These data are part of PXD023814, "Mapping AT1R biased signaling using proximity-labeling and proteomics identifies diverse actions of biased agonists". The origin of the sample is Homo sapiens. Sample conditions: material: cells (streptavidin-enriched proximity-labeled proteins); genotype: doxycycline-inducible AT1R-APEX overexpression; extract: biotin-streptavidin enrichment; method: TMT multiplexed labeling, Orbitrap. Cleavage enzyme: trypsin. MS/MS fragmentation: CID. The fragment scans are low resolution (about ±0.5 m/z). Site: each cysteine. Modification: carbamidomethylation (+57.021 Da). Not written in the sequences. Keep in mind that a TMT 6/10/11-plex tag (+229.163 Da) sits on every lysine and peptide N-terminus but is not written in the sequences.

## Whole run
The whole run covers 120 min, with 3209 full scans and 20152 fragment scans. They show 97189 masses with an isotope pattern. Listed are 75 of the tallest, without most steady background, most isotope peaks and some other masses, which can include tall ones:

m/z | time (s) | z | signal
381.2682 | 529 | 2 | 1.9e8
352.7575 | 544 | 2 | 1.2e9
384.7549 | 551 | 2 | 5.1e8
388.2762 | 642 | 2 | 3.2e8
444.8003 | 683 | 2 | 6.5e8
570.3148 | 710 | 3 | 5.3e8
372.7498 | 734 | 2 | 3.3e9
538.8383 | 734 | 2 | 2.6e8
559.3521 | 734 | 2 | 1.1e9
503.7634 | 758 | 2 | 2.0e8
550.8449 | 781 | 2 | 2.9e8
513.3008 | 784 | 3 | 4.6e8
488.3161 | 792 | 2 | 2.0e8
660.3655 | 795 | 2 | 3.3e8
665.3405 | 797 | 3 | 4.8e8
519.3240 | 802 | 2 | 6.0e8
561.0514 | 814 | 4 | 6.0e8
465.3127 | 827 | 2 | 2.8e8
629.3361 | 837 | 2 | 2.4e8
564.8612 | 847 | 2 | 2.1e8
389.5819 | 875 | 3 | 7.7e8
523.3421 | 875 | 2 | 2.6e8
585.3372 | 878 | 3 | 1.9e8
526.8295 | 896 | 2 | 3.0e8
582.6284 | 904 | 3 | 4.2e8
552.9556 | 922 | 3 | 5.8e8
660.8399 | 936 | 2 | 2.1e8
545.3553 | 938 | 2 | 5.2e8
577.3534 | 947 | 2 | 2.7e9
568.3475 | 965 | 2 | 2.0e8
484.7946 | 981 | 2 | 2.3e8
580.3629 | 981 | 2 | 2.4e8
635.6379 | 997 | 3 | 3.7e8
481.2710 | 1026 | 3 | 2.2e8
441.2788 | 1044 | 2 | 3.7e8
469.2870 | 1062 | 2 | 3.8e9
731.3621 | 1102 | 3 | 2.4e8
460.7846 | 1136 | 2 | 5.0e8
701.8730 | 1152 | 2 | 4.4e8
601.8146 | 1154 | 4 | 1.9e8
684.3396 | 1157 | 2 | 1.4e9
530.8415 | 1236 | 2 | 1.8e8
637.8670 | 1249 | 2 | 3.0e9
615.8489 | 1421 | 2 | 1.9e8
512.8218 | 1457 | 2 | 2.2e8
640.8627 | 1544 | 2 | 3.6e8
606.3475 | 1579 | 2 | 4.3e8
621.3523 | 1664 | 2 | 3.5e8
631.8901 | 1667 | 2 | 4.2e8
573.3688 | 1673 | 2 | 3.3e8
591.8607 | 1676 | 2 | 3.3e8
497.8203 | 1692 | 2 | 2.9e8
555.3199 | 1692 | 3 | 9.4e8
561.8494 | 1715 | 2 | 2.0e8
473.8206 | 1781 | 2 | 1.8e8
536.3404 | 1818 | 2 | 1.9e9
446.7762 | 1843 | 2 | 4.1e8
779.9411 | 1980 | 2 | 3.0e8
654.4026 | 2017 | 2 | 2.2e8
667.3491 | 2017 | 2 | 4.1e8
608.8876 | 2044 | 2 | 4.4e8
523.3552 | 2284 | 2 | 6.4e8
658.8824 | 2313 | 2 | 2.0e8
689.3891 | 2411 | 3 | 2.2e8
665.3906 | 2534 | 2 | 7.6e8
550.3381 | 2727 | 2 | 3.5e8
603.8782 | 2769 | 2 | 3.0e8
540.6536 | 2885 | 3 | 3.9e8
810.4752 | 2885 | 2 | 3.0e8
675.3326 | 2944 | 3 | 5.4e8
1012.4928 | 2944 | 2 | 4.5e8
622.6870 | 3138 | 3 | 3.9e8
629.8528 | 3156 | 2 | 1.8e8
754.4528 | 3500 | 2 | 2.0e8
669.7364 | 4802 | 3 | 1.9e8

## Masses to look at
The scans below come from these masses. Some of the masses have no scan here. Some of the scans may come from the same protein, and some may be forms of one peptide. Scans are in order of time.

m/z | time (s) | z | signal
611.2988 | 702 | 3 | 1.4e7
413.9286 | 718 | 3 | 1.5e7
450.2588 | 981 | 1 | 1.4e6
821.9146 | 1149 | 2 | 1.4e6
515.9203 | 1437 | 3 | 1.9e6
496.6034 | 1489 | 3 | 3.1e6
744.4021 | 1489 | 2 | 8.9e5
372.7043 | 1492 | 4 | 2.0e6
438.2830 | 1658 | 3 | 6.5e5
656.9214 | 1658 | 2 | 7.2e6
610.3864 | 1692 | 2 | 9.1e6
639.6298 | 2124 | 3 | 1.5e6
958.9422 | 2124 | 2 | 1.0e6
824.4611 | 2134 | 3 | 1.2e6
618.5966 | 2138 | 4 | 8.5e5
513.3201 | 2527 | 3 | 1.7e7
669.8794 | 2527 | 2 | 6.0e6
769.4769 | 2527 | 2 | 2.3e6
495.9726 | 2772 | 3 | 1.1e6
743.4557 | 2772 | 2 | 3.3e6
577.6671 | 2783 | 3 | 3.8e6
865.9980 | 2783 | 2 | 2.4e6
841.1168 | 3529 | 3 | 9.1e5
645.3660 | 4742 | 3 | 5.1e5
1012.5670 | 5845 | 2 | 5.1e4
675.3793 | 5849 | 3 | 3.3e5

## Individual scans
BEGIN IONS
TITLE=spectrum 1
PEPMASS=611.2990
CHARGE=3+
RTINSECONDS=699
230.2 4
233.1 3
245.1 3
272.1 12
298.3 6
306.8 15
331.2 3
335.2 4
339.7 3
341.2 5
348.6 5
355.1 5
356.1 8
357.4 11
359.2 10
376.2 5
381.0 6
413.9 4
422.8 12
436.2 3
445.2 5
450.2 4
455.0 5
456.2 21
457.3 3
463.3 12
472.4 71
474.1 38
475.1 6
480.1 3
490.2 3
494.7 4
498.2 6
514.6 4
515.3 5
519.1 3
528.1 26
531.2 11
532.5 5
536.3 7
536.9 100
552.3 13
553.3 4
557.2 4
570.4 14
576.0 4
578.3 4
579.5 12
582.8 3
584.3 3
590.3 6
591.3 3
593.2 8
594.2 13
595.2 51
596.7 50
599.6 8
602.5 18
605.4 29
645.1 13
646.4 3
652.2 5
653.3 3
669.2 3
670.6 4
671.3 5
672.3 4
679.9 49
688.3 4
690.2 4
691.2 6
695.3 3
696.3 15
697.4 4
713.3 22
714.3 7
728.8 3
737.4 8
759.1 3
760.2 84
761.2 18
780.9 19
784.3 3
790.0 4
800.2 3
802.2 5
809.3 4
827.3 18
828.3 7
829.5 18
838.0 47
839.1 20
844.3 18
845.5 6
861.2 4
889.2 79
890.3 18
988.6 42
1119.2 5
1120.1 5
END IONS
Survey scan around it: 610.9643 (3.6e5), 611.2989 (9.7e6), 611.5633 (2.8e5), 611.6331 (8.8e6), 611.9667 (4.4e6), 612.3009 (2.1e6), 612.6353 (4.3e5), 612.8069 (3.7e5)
Ions assigned:
- y2, 272.1
- y5++, 306.8
- y6, 713.3
- y6++, 357.4
- y7, 844.3
- y7++, 422.8
- y8++, 472.4
- y9++, 536.9
- y10++, 594.2
- y12++, 679.9
- y13++, 737.4
- b1, 359.2
- b2, 474.1
- b3, 531.2
- b4, 645.1
- b5, 760.2
- b6, 889.2
- b12++, 780.9
- b13++, 829.5
- y4-NH3, 498.2
- y5-NH3, 595.2
- y6-NH3, 696.3
- y7-NH3, 827.3
- y8-H2O++, 463.3
- b2-H2O, 456.2
- a1, 331.2
- y9-NH3++ or y9-H2O++, 528.1
- precursor-H2O+++, 605.4
- b2-H2O 13C, 457.3
- b2 13C, 475.1
- y6-NH3 13C, 697.4
- y6 13C, 714.3
- b5 13C, 761.2
- y7-NH3 13C, 828.3
- y7 13C, 845.5
- b6 13C, 890.3
Best match: EDGNDEVMTPSRPR 0.99

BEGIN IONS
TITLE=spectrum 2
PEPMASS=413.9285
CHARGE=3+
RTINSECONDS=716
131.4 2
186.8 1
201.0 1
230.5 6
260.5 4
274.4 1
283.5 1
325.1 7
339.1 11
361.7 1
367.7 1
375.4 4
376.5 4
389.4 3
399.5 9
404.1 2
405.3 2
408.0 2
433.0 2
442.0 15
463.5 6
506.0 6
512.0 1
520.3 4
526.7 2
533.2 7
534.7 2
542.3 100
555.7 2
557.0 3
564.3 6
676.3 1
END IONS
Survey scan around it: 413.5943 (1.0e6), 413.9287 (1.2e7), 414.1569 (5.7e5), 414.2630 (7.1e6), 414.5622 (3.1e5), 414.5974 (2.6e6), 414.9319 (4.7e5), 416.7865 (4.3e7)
Ions assigned:
- y3, 564.3
- y4++ or b4++, 339.1
- precursor-H2O+++, 408.0
Best match: IYGLSTK 0.90

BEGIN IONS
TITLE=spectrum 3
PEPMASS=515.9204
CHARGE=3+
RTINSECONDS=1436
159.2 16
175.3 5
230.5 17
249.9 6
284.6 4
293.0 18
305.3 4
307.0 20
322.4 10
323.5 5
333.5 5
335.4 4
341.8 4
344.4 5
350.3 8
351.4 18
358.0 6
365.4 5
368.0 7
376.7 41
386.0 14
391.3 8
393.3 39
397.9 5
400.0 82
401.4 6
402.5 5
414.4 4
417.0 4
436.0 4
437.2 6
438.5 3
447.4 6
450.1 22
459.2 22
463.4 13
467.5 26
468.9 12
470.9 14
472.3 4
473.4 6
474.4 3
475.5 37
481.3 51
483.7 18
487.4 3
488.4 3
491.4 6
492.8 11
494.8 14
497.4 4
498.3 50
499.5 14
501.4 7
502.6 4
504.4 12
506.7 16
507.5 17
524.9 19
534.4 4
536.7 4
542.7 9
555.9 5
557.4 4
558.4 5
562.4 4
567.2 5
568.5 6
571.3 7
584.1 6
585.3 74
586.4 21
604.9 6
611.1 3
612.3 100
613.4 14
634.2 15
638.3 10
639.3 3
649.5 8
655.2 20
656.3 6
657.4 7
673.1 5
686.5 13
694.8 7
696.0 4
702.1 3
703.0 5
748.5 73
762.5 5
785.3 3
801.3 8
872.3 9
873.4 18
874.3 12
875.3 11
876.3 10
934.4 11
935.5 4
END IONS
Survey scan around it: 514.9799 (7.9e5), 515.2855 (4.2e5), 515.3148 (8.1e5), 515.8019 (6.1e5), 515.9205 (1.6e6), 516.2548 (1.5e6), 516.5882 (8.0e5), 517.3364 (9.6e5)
Ions assigned:
- y1, 175.3
- y4, 498.3
- y5, 585.3
- y6, 748.5
- y7, 934.4
- b2, 475.5
- b3, 612.3
- b3++, 307.0
- b4++, 400.0
- b5++, 481.3
- b6++, 524.9
- b9++, 686.5
- imm(W), 159.2
- y4 13C, 499.5
- y5 13C, 586.4
- b3 13C, 613.4
- y7 13C, 935.5
Best match: NMHWYSPPER 0.99

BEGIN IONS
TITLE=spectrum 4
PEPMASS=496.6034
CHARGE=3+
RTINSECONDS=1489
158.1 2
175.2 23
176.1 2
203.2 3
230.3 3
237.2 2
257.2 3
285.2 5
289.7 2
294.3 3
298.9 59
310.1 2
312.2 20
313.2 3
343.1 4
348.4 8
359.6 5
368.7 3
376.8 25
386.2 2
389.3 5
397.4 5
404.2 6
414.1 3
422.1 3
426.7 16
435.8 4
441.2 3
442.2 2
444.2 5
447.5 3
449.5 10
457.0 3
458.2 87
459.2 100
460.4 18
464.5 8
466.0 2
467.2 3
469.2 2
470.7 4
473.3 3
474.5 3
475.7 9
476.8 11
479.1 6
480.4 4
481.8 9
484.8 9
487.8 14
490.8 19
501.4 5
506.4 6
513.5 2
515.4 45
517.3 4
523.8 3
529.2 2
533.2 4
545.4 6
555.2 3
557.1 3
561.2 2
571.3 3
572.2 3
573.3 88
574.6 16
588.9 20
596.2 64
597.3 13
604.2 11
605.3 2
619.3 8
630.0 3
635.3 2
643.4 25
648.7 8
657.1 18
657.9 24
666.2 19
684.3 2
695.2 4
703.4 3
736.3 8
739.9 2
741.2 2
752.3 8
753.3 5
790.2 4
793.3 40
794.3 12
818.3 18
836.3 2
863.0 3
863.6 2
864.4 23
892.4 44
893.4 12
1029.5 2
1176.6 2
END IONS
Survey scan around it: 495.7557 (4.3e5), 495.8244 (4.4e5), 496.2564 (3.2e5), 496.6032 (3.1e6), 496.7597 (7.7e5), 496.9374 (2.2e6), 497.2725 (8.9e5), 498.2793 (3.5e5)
Ions assigned:
- y1, 175.2
- y2, 312.2
- y3, 459.2
- y4, 596.2
- y4++, 298.9
- y5, 695.2
- y5++, 348.4
- y6, 752.3
- y6++, 376.8
- y7++, 458.2
- b1, 343.1
- b2, 444.2
- b4, 736.3
- b5, 793.3
- b6, 892.4
- b7, 1029.5
- b7++, 515.4
- b8, 1176.6
- b8++, 588.9
- b9++, 657.1
- y1-NH3, 158.1
- y3-H2O, 441.2
- b3 or y9++, 573.3
- precursor-H2O+++, 490.8
- y4 13C, 597.3
- y6 13C, 753.3
- b5 13C, 794.3
- b6 13C, 893.4
Best match: LTEYGVHFHR 0.99

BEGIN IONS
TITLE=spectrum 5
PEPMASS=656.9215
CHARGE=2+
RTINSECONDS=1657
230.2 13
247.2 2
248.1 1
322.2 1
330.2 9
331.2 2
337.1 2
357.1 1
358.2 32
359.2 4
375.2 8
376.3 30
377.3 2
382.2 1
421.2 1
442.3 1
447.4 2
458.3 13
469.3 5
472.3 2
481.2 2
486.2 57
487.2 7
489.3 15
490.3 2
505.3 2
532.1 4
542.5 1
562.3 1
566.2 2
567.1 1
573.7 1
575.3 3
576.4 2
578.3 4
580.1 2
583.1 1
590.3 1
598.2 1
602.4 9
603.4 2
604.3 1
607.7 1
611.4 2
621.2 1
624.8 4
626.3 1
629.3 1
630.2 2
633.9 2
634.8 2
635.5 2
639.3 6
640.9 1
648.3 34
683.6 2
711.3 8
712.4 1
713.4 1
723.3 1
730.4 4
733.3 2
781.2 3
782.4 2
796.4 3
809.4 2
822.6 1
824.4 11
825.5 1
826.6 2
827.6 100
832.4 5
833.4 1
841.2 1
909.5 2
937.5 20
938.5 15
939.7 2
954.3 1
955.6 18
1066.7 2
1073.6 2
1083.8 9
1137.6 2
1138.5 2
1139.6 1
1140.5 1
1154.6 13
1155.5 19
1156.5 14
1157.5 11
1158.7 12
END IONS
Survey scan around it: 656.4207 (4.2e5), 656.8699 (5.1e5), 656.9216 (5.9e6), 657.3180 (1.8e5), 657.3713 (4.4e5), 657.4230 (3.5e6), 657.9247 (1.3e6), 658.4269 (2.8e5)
Ions assigned:
- y1, 376.3
- y2, 489.3
- y3, 602.4
- y4, 730.4
- y5, 827.6
- y6, 955.6
- b1, 358.2
- b2, 486.2
- b4, 711.3
- b5, 824.4
- b6, 937.5
- b2-NH3, 469.3
- a1, 330.2
- a2, 458.3
- a5, 796.4
- precursor-H2O++, 648.3
- y1 13C, 377.3
- b2 13C, 487.2
- y2 13C, 490.3
- y3 13C, 603.4
- b4 13C, 712.4
- b5 13C, 825.5
- b6 13C, 938.5
Best match: QQPQLLK 0.99

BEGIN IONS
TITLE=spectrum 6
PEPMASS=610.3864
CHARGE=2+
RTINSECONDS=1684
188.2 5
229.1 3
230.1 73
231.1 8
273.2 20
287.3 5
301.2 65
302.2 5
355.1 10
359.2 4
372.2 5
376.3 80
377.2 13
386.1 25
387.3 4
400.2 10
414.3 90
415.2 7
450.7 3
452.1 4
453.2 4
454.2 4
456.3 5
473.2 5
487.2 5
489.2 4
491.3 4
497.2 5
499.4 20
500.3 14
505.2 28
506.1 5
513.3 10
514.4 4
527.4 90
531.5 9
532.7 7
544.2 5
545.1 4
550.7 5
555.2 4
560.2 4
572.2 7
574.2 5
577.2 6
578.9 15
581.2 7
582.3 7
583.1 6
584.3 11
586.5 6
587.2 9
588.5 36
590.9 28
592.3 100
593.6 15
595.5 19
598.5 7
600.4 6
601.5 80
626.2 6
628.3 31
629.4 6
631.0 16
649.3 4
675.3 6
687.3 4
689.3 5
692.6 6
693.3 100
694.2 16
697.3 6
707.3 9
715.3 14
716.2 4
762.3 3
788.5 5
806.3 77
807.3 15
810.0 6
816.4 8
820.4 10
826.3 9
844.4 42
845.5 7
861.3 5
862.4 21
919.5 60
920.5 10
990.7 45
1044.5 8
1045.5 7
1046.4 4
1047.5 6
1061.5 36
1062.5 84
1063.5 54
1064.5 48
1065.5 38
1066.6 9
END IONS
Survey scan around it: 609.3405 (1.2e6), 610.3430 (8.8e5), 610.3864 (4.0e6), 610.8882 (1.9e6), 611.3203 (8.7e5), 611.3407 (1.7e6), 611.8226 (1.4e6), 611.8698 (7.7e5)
Ions assigned:
- y1, 376.3
- y2, 505.2
- y3, 592.3
- y4, 693.3
- y5, 806.3
- y6, 919.5
- b1, 301.2
- b2, 414.3
- b3, 527.4
- b4, 628.3
- b5, 715.3
- b6, 844.4
- y1-NH3, 359.2
- y2-H2O, 487.2
- y3-H2O, 574.2
- y4-H2O, 675.3
- y5-H2O, 788.5
- b5-H2O, 697.3
- a1, 273.2
- a2, 386.1
- a3, 499.4
- precursor-H2O++, 601.5
- y1 13C, 377.2
- b2 13C, 415.2
- y2 13C, 506.1
- b4 13C, 629.4
- y4 13C, 694.2
- b5 13C, 716.2
- y5 13C, 807.3
- b6 13C, 845.5
- y6 13C, 920.5
Best match: ALLTSEK 0.99

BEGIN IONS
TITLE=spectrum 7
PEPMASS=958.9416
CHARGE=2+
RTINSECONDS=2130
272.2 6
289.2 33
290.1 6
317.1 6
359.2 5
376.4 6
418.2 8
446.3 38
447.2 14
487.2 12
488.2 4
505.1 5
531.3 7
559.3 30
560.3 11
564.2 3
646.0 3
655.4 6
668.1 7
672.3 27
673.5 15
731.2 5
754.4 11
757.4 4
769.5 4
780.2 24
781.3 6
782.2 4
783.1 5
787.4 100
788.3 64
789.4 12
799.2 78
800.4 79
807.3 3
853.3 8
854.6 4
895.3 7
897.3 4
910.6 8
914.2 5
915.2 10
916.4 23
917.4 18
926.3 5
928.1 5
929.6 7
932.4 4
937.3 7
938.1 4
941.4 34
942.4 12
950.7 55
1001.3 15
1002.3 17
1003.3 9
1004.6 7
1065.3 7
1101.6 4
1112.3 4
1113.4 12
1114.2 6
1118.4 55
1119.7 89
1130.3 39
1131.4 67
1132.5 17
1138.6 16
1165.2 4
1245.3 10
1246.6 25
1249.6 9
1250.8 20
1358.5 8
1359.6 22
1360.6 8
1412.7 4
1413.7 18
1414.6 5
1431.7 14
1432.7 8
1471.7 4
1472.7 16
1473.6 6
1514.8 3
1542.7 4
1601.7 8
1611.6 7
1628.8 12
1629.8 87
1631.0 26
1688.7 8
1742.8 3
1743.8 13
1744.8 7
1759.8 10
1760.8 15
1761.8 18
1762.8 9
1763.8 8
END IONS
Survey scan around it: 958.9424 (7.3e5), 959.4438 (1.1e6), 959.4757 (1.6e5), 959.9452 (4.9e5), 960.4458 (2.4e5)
Ions assigned:
- y4, 505.1
- y5, 668.1
- y6, 799.2
- y7, 914.2
- y8, 1001.3
- y9, 1130.3
- y10, 1245.3
- y11, 1358.5
- y12, 1471.7
- b1, 317.1
- b2, 446.3
- b3, 559.3
- b4, 672.3
- b5, 787.4
- b6, 916.4
- b8, 1118.4
- b9, 1249.6
- b10, 1412.7
- b12, 1628.8
- b13, 1742.8
- y4-H2O, 487.2
- y7-NH3, 897.3
- y9-H2O, 1112.3
- y9-NH3, 1113.4
- b12-NH3, 1611.6
- a2, 418.2
- a3, 531.3
- a1 or y2, 289.2
- precursor-NH3++, 950.7
- b2 13C, 447.2
- b3 13C, 560.3
- b4 13C, 673.5
- b5 13C, 788.3
- y9-NH3 13C, 1114.2
Best match: SEILDESDMYTDNR 0.99

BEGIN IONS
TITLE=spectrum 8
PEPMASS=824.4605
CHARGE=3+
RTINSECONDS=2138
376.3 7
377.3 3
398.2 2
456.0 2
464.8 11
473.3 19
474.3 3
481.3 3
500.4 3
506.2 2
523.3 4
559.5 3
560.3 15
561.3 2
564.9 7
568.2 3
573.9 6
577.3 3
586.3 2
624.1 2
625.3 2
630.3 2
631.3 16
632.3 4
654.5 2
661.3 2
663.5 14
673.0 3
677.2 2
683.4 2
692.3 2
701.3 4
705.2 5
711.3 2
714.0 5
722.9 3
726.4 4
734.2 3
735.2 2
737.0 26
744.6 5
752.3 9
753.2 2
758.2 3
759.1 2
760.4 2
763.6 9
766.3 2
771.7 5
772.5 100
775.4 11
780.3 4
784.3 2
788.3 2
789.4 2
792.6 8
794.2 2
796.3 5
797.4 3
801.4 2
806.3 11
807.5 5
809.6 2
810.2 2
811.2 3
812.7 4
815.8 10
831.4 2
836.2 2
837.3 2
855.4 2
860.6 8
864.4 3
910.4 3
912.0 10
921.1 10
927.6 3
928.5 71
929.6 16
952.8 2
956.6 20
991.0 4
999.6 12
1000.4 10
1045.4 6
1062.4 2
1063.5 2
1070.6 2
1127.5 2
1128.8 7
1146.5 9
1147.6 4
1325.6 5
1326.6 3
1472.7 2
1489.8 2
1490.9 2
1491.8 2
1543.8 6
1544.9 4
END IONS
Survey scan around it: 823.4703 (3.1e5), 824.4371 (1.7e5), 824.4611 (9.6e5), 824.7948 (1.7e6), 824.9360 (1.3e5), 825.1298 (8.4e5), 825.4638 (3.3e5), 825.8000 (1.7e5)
Ions assigned:
- y1, 376.3
- y2, 473.3
- y3, 560.3
- y4, 631.3
- y5, 744.6
- y7, 928.5
- y8, 999.6
- y9, 1070.6
- y12, 1325.6
- y12++, 663.5
- y13++, 714.0
- y16++, 860.6
- b2, 481.3
- b3, 568.2
- b5, 752.3
- b8, 1045.4
- b9, 1146.5
- b11++, 673.0
- b12++, 701.3
- b13, 1472.7
- b13++, 737.0
- b14, 1543.8
- b14++, 772.5
- b16++, 864.4
- b17++, 921.1
- b18++, 956.6
- y5-H2O, 726.4
- b17-H2O++, 912.0
- y7++ or b7-H2O++, 464.8
- y14++ or b14-H2O++, 763.6
- y2 13C, 474.3
- y3 13C, 561.3
- y4 13C, 632.3
- b5 13C, 753.2
- y7 13C, 929.6
- b9 13C, 1147.6
- b14 13C, 1544.9
Best match: NHSPSPPVTPTGAAPSLASPK 0.99

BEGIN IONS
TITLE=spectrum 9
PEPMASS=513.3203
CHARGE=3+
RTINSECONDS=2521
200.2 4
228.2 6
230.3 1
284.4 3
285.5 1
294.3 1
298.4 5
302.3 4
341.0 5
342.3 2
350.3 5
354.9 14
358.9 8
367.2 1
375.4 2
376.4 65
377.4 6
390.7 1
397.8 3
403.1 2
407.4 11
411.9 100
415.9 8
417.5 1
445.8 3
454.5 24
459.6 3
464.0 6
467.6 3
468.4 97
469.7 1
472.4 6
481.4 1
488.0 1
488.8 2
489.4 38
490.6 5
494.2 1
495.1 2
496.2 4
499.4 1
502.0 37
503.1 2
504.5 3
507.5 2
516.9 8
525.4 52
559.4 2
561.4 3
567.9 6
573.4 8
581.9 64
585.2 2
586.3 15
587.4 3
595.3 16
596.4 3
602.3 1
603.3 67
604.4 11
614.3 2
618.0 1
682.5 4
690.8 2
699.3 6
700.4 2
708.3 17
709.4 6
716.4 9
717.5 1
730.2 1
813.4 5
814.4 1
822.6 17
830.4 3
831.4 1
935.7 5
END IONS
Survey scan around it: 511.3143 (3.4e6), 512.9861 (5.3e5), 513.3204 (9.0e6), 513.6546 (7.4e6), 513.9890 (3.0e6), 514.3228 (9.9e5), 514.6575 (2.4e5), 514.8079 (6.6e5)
Ions assigned:
- y1, 376.4
- y2, 489.4
- y3, 603.3
- y4, 716.4
- y4++, 358.9
- y5, 830.4
- y5++, 415.9
- b2, 496.2
- b3, 595.3
- b4, 708.3
- b4++, 354.9
- b5, 822.6
- b5++, 411.9
- b6, 935.7
- b6++, 468.4
- b7++, 525.4
- b8++, 581.9
- y8++ or y3-NH3, 586.3
- y1 13C, 377.4
- b3 13C, 596.4
- y3 13C, 604.4
- b4 13C, 709.4
- y4 13C, 717.5
- y5 13C, 831.4
Best match: HEVININLK 0.99

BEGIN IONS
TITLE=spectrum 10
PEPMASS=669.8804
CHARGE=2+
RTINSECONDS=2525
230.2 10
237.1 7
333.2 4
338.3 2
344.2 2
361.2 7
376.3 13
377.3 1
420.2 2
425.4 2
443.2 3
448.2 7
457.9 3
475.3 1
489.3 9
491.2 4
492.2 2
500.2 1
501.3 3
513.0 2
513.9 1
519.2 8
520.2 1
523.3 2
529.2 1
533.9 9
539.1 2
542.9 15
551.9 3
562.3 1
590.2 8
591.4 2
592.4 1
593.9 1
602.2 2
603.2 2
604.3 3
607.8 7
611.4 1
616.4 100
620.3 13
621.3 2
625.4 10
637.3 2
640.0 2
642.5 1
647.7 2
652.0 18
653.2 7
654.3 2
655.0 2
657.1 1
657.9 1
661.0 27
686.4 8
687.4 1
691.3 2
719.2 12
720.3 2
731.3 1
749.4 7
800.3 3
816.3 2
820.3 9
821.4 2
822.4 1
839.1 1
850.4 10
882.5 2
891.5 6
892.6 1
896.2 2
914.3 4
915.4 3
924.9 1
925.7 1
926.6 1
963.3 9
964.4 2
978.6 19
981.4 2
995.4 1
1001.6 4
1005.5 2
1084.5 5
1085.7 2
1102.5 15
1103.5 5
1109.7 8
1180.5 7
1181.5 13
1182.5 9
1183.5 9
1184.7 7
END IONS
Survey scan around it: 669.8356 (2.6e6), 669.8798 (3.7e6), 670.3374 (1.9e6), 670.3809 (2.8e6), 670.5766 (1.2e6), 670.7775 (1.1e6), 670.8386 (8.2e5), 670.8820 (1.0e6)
Ions assigned:
- y1, 376.3
- y2, 489.3
- y3, 620.3
- y4, 749.4
- y5, 820.3
- y6, 891.5
- y7, 978.6
- b1, 361.2
- b2, 448.2
- b3, 519.2
- b4, 590.2
- b5, 719.2
- b6, 850.4
- b7, 963.3
- b3-H2O, 501.3
- a1, 333.2
- a3, 491.2
- precursor-H2O++, 661.0
- y1 13C, 377.3
- b3 13C, 520.2
- b4 13C, 591.4
- y3 13C, 621.3
- b5 13C, 720.3
- y5 13C, 821.4
- y6 13C, 892.6
- b7 13C, 964.4
Best match: MSAAEMLK 0.99

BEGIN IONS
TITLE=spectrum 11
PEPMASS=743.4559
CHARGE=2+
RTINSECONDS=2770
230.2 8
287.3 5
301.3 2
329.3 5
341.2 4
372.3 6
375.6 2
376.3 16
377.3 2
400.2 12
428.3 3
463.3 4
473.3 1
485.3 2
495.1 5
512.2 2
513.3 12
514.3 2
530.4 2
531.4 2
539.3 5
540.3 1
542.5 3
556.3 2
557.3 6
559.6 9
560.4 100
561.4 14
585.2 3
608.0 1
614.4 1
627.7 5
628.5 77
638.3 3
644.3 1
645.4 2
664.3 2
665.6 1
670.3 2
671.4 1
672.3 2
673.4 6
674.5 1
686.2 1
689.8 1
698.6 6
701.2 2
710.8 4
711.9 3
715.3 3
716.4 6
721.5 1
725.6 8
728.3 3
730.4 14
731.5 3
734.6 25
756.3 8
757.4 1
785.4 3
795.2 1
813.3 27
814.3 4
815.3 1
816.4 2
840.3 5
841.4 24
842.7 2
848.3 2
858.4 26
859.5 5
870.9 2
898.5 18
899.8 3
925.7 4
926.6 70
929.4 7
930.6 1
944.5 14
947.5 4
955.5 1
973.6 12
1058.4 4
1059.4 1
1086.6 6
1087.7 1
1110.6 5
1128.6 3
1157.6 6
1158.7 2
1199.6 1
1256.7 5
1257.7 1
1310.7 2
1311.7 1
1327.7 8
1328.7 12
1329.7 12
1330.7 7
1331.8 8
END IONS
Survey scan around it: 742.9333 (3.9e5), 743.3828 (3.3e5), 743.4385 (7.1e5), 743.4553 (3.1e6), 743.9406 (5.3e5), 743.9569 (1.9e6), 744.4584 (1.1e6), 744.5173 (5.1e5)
Ions assigned:
- y1, 376.3
- y2, 463.3
- y3, 560.4
- y4, 673.4
- y5, 730.4
- y6, 858.4
- y7, 973.6
- y8, 1086.6
- b1, 287.3
- b2, 400.2
- b3, 513.3
- b4, 628.5
- b5, 756.3
- b6, 813.3
- b7, 926.6
- b9, 1110.6
- y6-NH3, 841.4
- a2, 372.3
- a3, 485.3
- a7, 898.5
- precursor-H2O++, 734.6
- y1 13C, 377.3
- b3 13C, 514.3
- y3 13C, 561.4
- y4 13C, 674.5
- y5 13C, 731.5
- b5 13C, 757.4
- b6 13C, 814.3
- y6 13C, 859.5
- y8 13C, 1087.7
Best match: GLLDQGIPSK 0.99

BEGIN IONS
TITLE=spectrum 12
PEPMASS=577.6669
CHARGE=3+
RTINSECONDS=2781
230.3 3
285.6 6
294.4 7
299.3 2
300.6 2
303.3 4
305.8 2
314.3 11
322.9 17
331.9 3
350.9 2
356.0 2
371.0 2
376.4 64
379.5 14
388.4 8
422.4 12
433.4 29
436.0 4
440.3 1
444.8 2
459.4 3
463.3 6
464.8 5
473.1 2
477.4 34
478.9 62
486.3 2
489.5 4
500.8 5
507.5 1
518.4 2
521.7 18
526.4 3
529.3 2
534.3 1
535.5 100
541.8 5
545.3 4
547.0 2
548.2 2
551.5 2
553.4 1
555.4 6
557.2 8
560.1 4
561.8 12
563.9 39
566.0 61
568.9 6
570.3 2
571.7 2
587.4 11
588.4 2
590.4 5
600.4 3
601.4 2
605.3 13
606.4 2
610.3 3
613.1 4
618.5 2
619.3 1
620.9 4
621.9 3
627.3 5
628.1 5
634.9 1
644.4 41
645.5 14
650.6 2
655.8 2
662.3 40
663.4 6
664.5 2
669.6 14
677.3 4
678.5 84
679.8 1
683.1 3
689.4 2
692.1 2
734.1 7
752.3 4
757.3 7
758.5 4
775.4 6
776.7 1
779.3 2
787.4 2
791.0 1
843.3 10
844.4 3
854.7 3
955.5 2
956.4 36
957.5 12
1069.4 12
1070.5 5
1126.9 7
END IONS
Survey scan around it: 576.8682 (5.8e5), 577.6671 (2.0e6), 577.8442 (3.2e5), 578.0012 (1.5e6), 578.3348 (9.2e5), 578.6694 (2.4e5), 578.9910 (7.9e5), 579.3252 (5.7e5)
Ions assigned:
- y2, 477.4
- y3, 605.3
- y4, 662.3
- y5, 775.4
- b5, 843.3
- b5++, 422.4
- b6, 956.4
- b6++, 478.9
- b7, 1069.4
- b7++, 535.5
- b8++, 563.9
- b10++, 678.5
- y3-H2O, 587.4
- y3-H2O 13C, 588.4
- y3 13C, 606.4
- y4 13C, 663.4
- b5 13C, 844.4
- b6 13C, 957.5
- b7 13C, 1070.5
Best match: PLDQCLIGQTK 0.99

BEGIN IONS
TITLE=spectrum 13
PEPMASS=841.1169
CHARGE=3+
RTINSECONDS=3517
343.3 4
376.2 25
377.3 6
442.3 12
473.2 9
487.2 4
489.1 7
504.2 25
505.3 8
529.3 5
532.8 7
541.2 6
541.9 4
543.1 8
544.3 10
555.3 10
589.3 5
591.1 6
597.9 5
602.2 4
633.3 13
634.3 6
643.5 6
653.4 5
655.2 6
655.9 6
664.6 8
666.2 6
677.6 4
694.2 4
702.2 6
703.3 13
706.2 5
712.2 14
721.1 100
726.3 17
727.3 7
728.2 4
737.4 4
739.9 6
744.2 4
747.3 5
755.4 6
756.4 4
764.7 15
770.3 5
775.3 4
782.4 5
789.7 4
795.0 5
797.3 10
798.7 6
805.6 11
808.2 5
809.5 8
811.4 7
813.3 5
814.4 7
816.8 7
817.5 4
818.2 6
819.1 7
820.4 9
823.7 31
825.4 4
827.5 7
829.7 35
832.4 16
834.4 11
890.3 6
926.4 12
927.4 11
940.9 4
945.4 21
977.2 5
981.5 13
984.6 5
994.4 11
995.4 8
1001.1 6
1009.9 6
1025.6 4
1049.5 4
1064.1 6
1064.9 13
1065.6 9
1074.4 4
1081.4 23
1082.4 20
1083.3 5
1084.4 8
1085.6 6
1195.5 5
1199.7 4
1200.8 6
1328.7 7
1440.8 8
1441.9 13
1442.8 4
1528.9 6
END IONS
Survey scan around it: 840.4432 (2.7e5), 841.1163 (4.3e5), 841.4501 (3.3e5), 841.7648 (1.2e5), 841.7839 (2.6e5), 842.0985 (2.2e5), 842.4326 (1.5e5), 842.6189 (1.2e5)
Ions assigned:
- y1, 376.2
- y2, 504.2
- y3, 633.3
- y5, 834.4
- y6, 994.4
- y7, 1081.4
- y7++, 541.2
- b2, 442.3
- b3, 555.3
- b5, 726.3
- b7, 926.4
- b10, 1199.7
- b11++, 664.6
- b12, 1440.8
- b12++, 721.1
- b13++, 764.7
- b16++, 945.4
- y2-NH3, 487.2
- y4-NH3, 703.3
- b18-H2O++ or b18-NH3++, 1064.9
- y1 13C, 377.3
- y2 13C, 505.3
- y3 13C, 634.3
- b5 13C, 727.3
- y6 13C, 995.4
Best match: LVLGNLSGTDQLSCNSEQK 0.99

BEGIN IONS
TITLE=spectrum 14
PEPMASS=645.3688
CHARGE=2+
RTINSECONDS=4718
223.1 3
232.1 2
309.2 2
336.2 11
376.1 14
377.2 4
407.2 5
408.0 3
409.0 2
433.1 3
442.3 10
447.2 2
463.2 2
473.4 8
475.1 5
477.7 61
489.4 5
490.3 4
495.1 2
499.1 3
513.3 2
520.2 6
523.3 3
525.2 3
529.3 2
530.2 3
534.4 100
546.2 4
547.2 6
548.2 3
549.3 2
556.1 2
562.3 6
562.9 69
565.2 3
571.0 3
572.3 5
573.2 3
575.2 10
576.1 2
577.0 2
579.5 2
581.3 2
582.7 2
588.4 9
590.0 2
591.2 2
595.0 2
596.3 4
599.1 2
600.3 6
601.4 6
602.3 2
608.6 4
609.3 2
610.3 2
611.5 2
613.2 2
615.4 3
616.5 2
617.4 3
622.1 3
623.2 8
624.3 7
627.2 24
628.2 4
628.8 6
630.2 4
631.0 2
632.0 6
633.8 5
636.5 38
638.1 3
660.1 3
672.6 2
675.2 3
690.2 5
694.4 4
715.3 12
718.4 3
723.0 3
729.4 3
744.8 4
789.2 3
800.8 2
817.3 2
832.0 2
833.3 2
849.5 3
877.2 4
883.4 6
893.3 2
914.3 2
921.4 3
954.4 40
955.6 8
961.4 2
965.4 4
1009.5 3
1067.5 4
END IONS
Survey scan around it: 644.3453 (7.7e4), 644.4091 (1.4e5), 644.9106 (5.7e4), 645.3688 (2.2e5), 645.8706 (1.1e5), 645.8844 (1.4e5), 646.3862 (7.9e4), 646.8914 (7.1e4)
Ions assigned:
- y2, 223.1
- y3, 336.2
- y4, 407.2
- y6, 575.2
- y7, 690.2
- b3, 529.3
- b4, 600.3
- b5, 715.3
- b7, 883.4
- b8, 954.4
- b9, 1067.5
- a4, 572.3
- precursor-H2O++, 636.5
- y6 13C, 576.1
- b8 13C, 955.6
Best match: VSLADPAALGF 0.99

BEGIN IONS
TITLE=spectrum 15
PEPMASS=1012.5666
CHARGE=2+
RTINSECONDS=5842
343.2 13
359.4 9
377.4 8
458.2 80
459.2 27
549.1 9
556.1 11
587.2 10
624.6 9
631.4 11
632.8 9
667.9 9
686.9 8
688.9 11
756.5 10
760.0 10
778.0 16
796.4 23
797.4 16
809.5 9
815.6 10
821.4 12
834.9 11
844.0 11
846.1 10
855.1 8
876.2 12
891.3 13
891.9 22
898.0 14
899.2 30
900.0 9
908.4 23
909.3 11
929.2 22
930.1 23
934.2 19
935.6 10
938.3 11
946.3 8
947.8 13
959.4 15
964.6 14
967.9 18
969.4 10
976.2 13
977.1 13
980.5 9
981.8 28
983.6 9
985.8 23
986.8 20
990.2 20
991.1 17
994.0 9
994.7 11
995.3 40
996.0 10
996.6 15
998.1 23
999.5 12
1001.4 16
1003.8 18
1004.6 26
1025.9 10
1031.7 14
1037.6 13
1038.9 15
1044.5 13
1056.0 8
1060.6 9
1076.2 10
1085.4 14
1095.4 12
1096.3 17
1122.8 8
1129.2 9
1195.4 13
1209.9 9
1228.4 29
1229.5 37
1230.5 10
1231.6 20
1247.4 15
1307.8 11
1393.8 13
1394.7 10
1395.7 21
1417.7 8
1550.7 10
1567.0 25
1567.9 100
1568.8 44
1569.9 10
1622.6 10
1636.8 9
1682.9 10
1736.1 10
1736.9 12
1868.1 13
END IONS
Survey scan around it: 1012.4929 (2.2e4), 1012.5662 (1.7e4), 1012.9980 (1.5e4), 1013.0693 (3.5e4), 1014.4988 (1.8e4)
Ions assigned:
- y9, 1044.5
- y11, 1228.4
- y14, 1567.0
- b1, 343.2
- b2, 458.2
- b5, 796.4
- b7, 980.5
- b8, 1095.4
- b10, 1307.8
- b14, 1736.1
- precursor-H2O++, 1003.8
- b2 13C, 459.2
- b5 13C, 797.4
- b14 13C, 1736.9
Best match: LDPIQPSDVLSLLDNR 0.90

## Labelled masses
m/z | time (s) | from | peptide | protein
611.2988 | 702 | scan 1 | EDGNDEVMTPSRPR | NHSL1
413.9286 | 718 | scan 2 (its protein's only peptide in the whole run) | IYGLSTK | OSMR (rests on one peptide)
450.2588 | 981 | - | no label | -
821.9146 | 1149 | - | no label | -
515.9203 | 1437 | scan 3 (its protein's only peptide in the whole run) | NMHWYSPPER | CLDND1 (rests on one peptide)
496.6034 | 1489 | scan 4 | LTEYGVHFHR | PTPN13
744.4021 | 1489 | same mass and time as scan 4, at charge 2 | LTEYGVHFHR | PTPN13
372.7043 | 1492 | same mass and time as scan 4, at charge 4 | LTEYGVHFHR | PTPN13
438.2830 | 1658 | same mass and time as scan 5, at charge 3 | QQPQLLK | PTPN13
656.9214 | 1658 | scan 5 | QQPQLLK | PTPN13
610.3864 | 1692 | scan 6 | ALLTSEK | GSTO1
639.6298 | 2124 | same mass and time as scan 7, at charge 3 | SEILDESDMYTDNR | CNNM4
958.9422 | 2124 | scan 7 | SEILDESDMYTDNR | CNNM4
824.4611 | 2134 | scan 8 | NHSPSPPVTPTGAAPSLASPK | NHSL1
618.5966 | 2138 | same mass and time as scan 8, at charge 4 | NHSPSPPVTPTGAAPSLASPK | NHSL1
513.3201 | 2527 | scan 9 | HEVININLK | GSTO1
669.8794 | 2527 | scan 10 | MSAAEMLK | NHSL1
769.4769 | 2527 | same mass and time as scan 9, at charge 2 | HEVININLK | GSTO1
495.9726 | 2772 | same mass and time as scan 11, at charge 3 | GLLDQGIPSK | PTPN13
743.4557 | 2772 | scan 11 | GLLDQGIPSK | PTPN13
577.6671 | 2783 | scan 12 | PLDQCLIGQTK | PTPN13
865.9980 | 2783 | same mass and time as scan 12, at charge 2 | PLDQCLIGQTK | PTPN13
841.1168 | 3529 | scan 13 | LVLGNLSGTDQLSCNSEQK | PTPN13
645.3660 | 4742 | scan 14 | VSLADPAALGF | PTPN13
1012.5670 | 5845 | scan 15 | LDPIQPSDVLSLLDNR | QSOX2
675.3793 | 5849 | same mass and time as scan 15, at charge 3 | LDPIQPSDVLSLLDNR | QSOX2

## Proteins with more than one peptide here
- Scans 1, 8 and 10: 3 peptides of NHS-like protein 1 (NHSL1, Q5SYE7). These scans cover residues 1342-1355, 1384-1404 and 1440-1447 of its 1610 residues.
- Scans 4, 5, 11, 12, 13 and 14: 6 peptides of Tyrosine-protein phosphatase non-receptor type 13 (PTPN13, Q12923). These scans cover residues 39-49, 175-193, 773-782, 2206-2215, 2225-2235 and 2479-2485 of its 2485 residues.
- Scans 6 and 9: 2 peptides of Glutathione S-transferase omega-1 (GSTO1, P78417). These scans cover residues 49-57 and 214-220 of its 241 residues.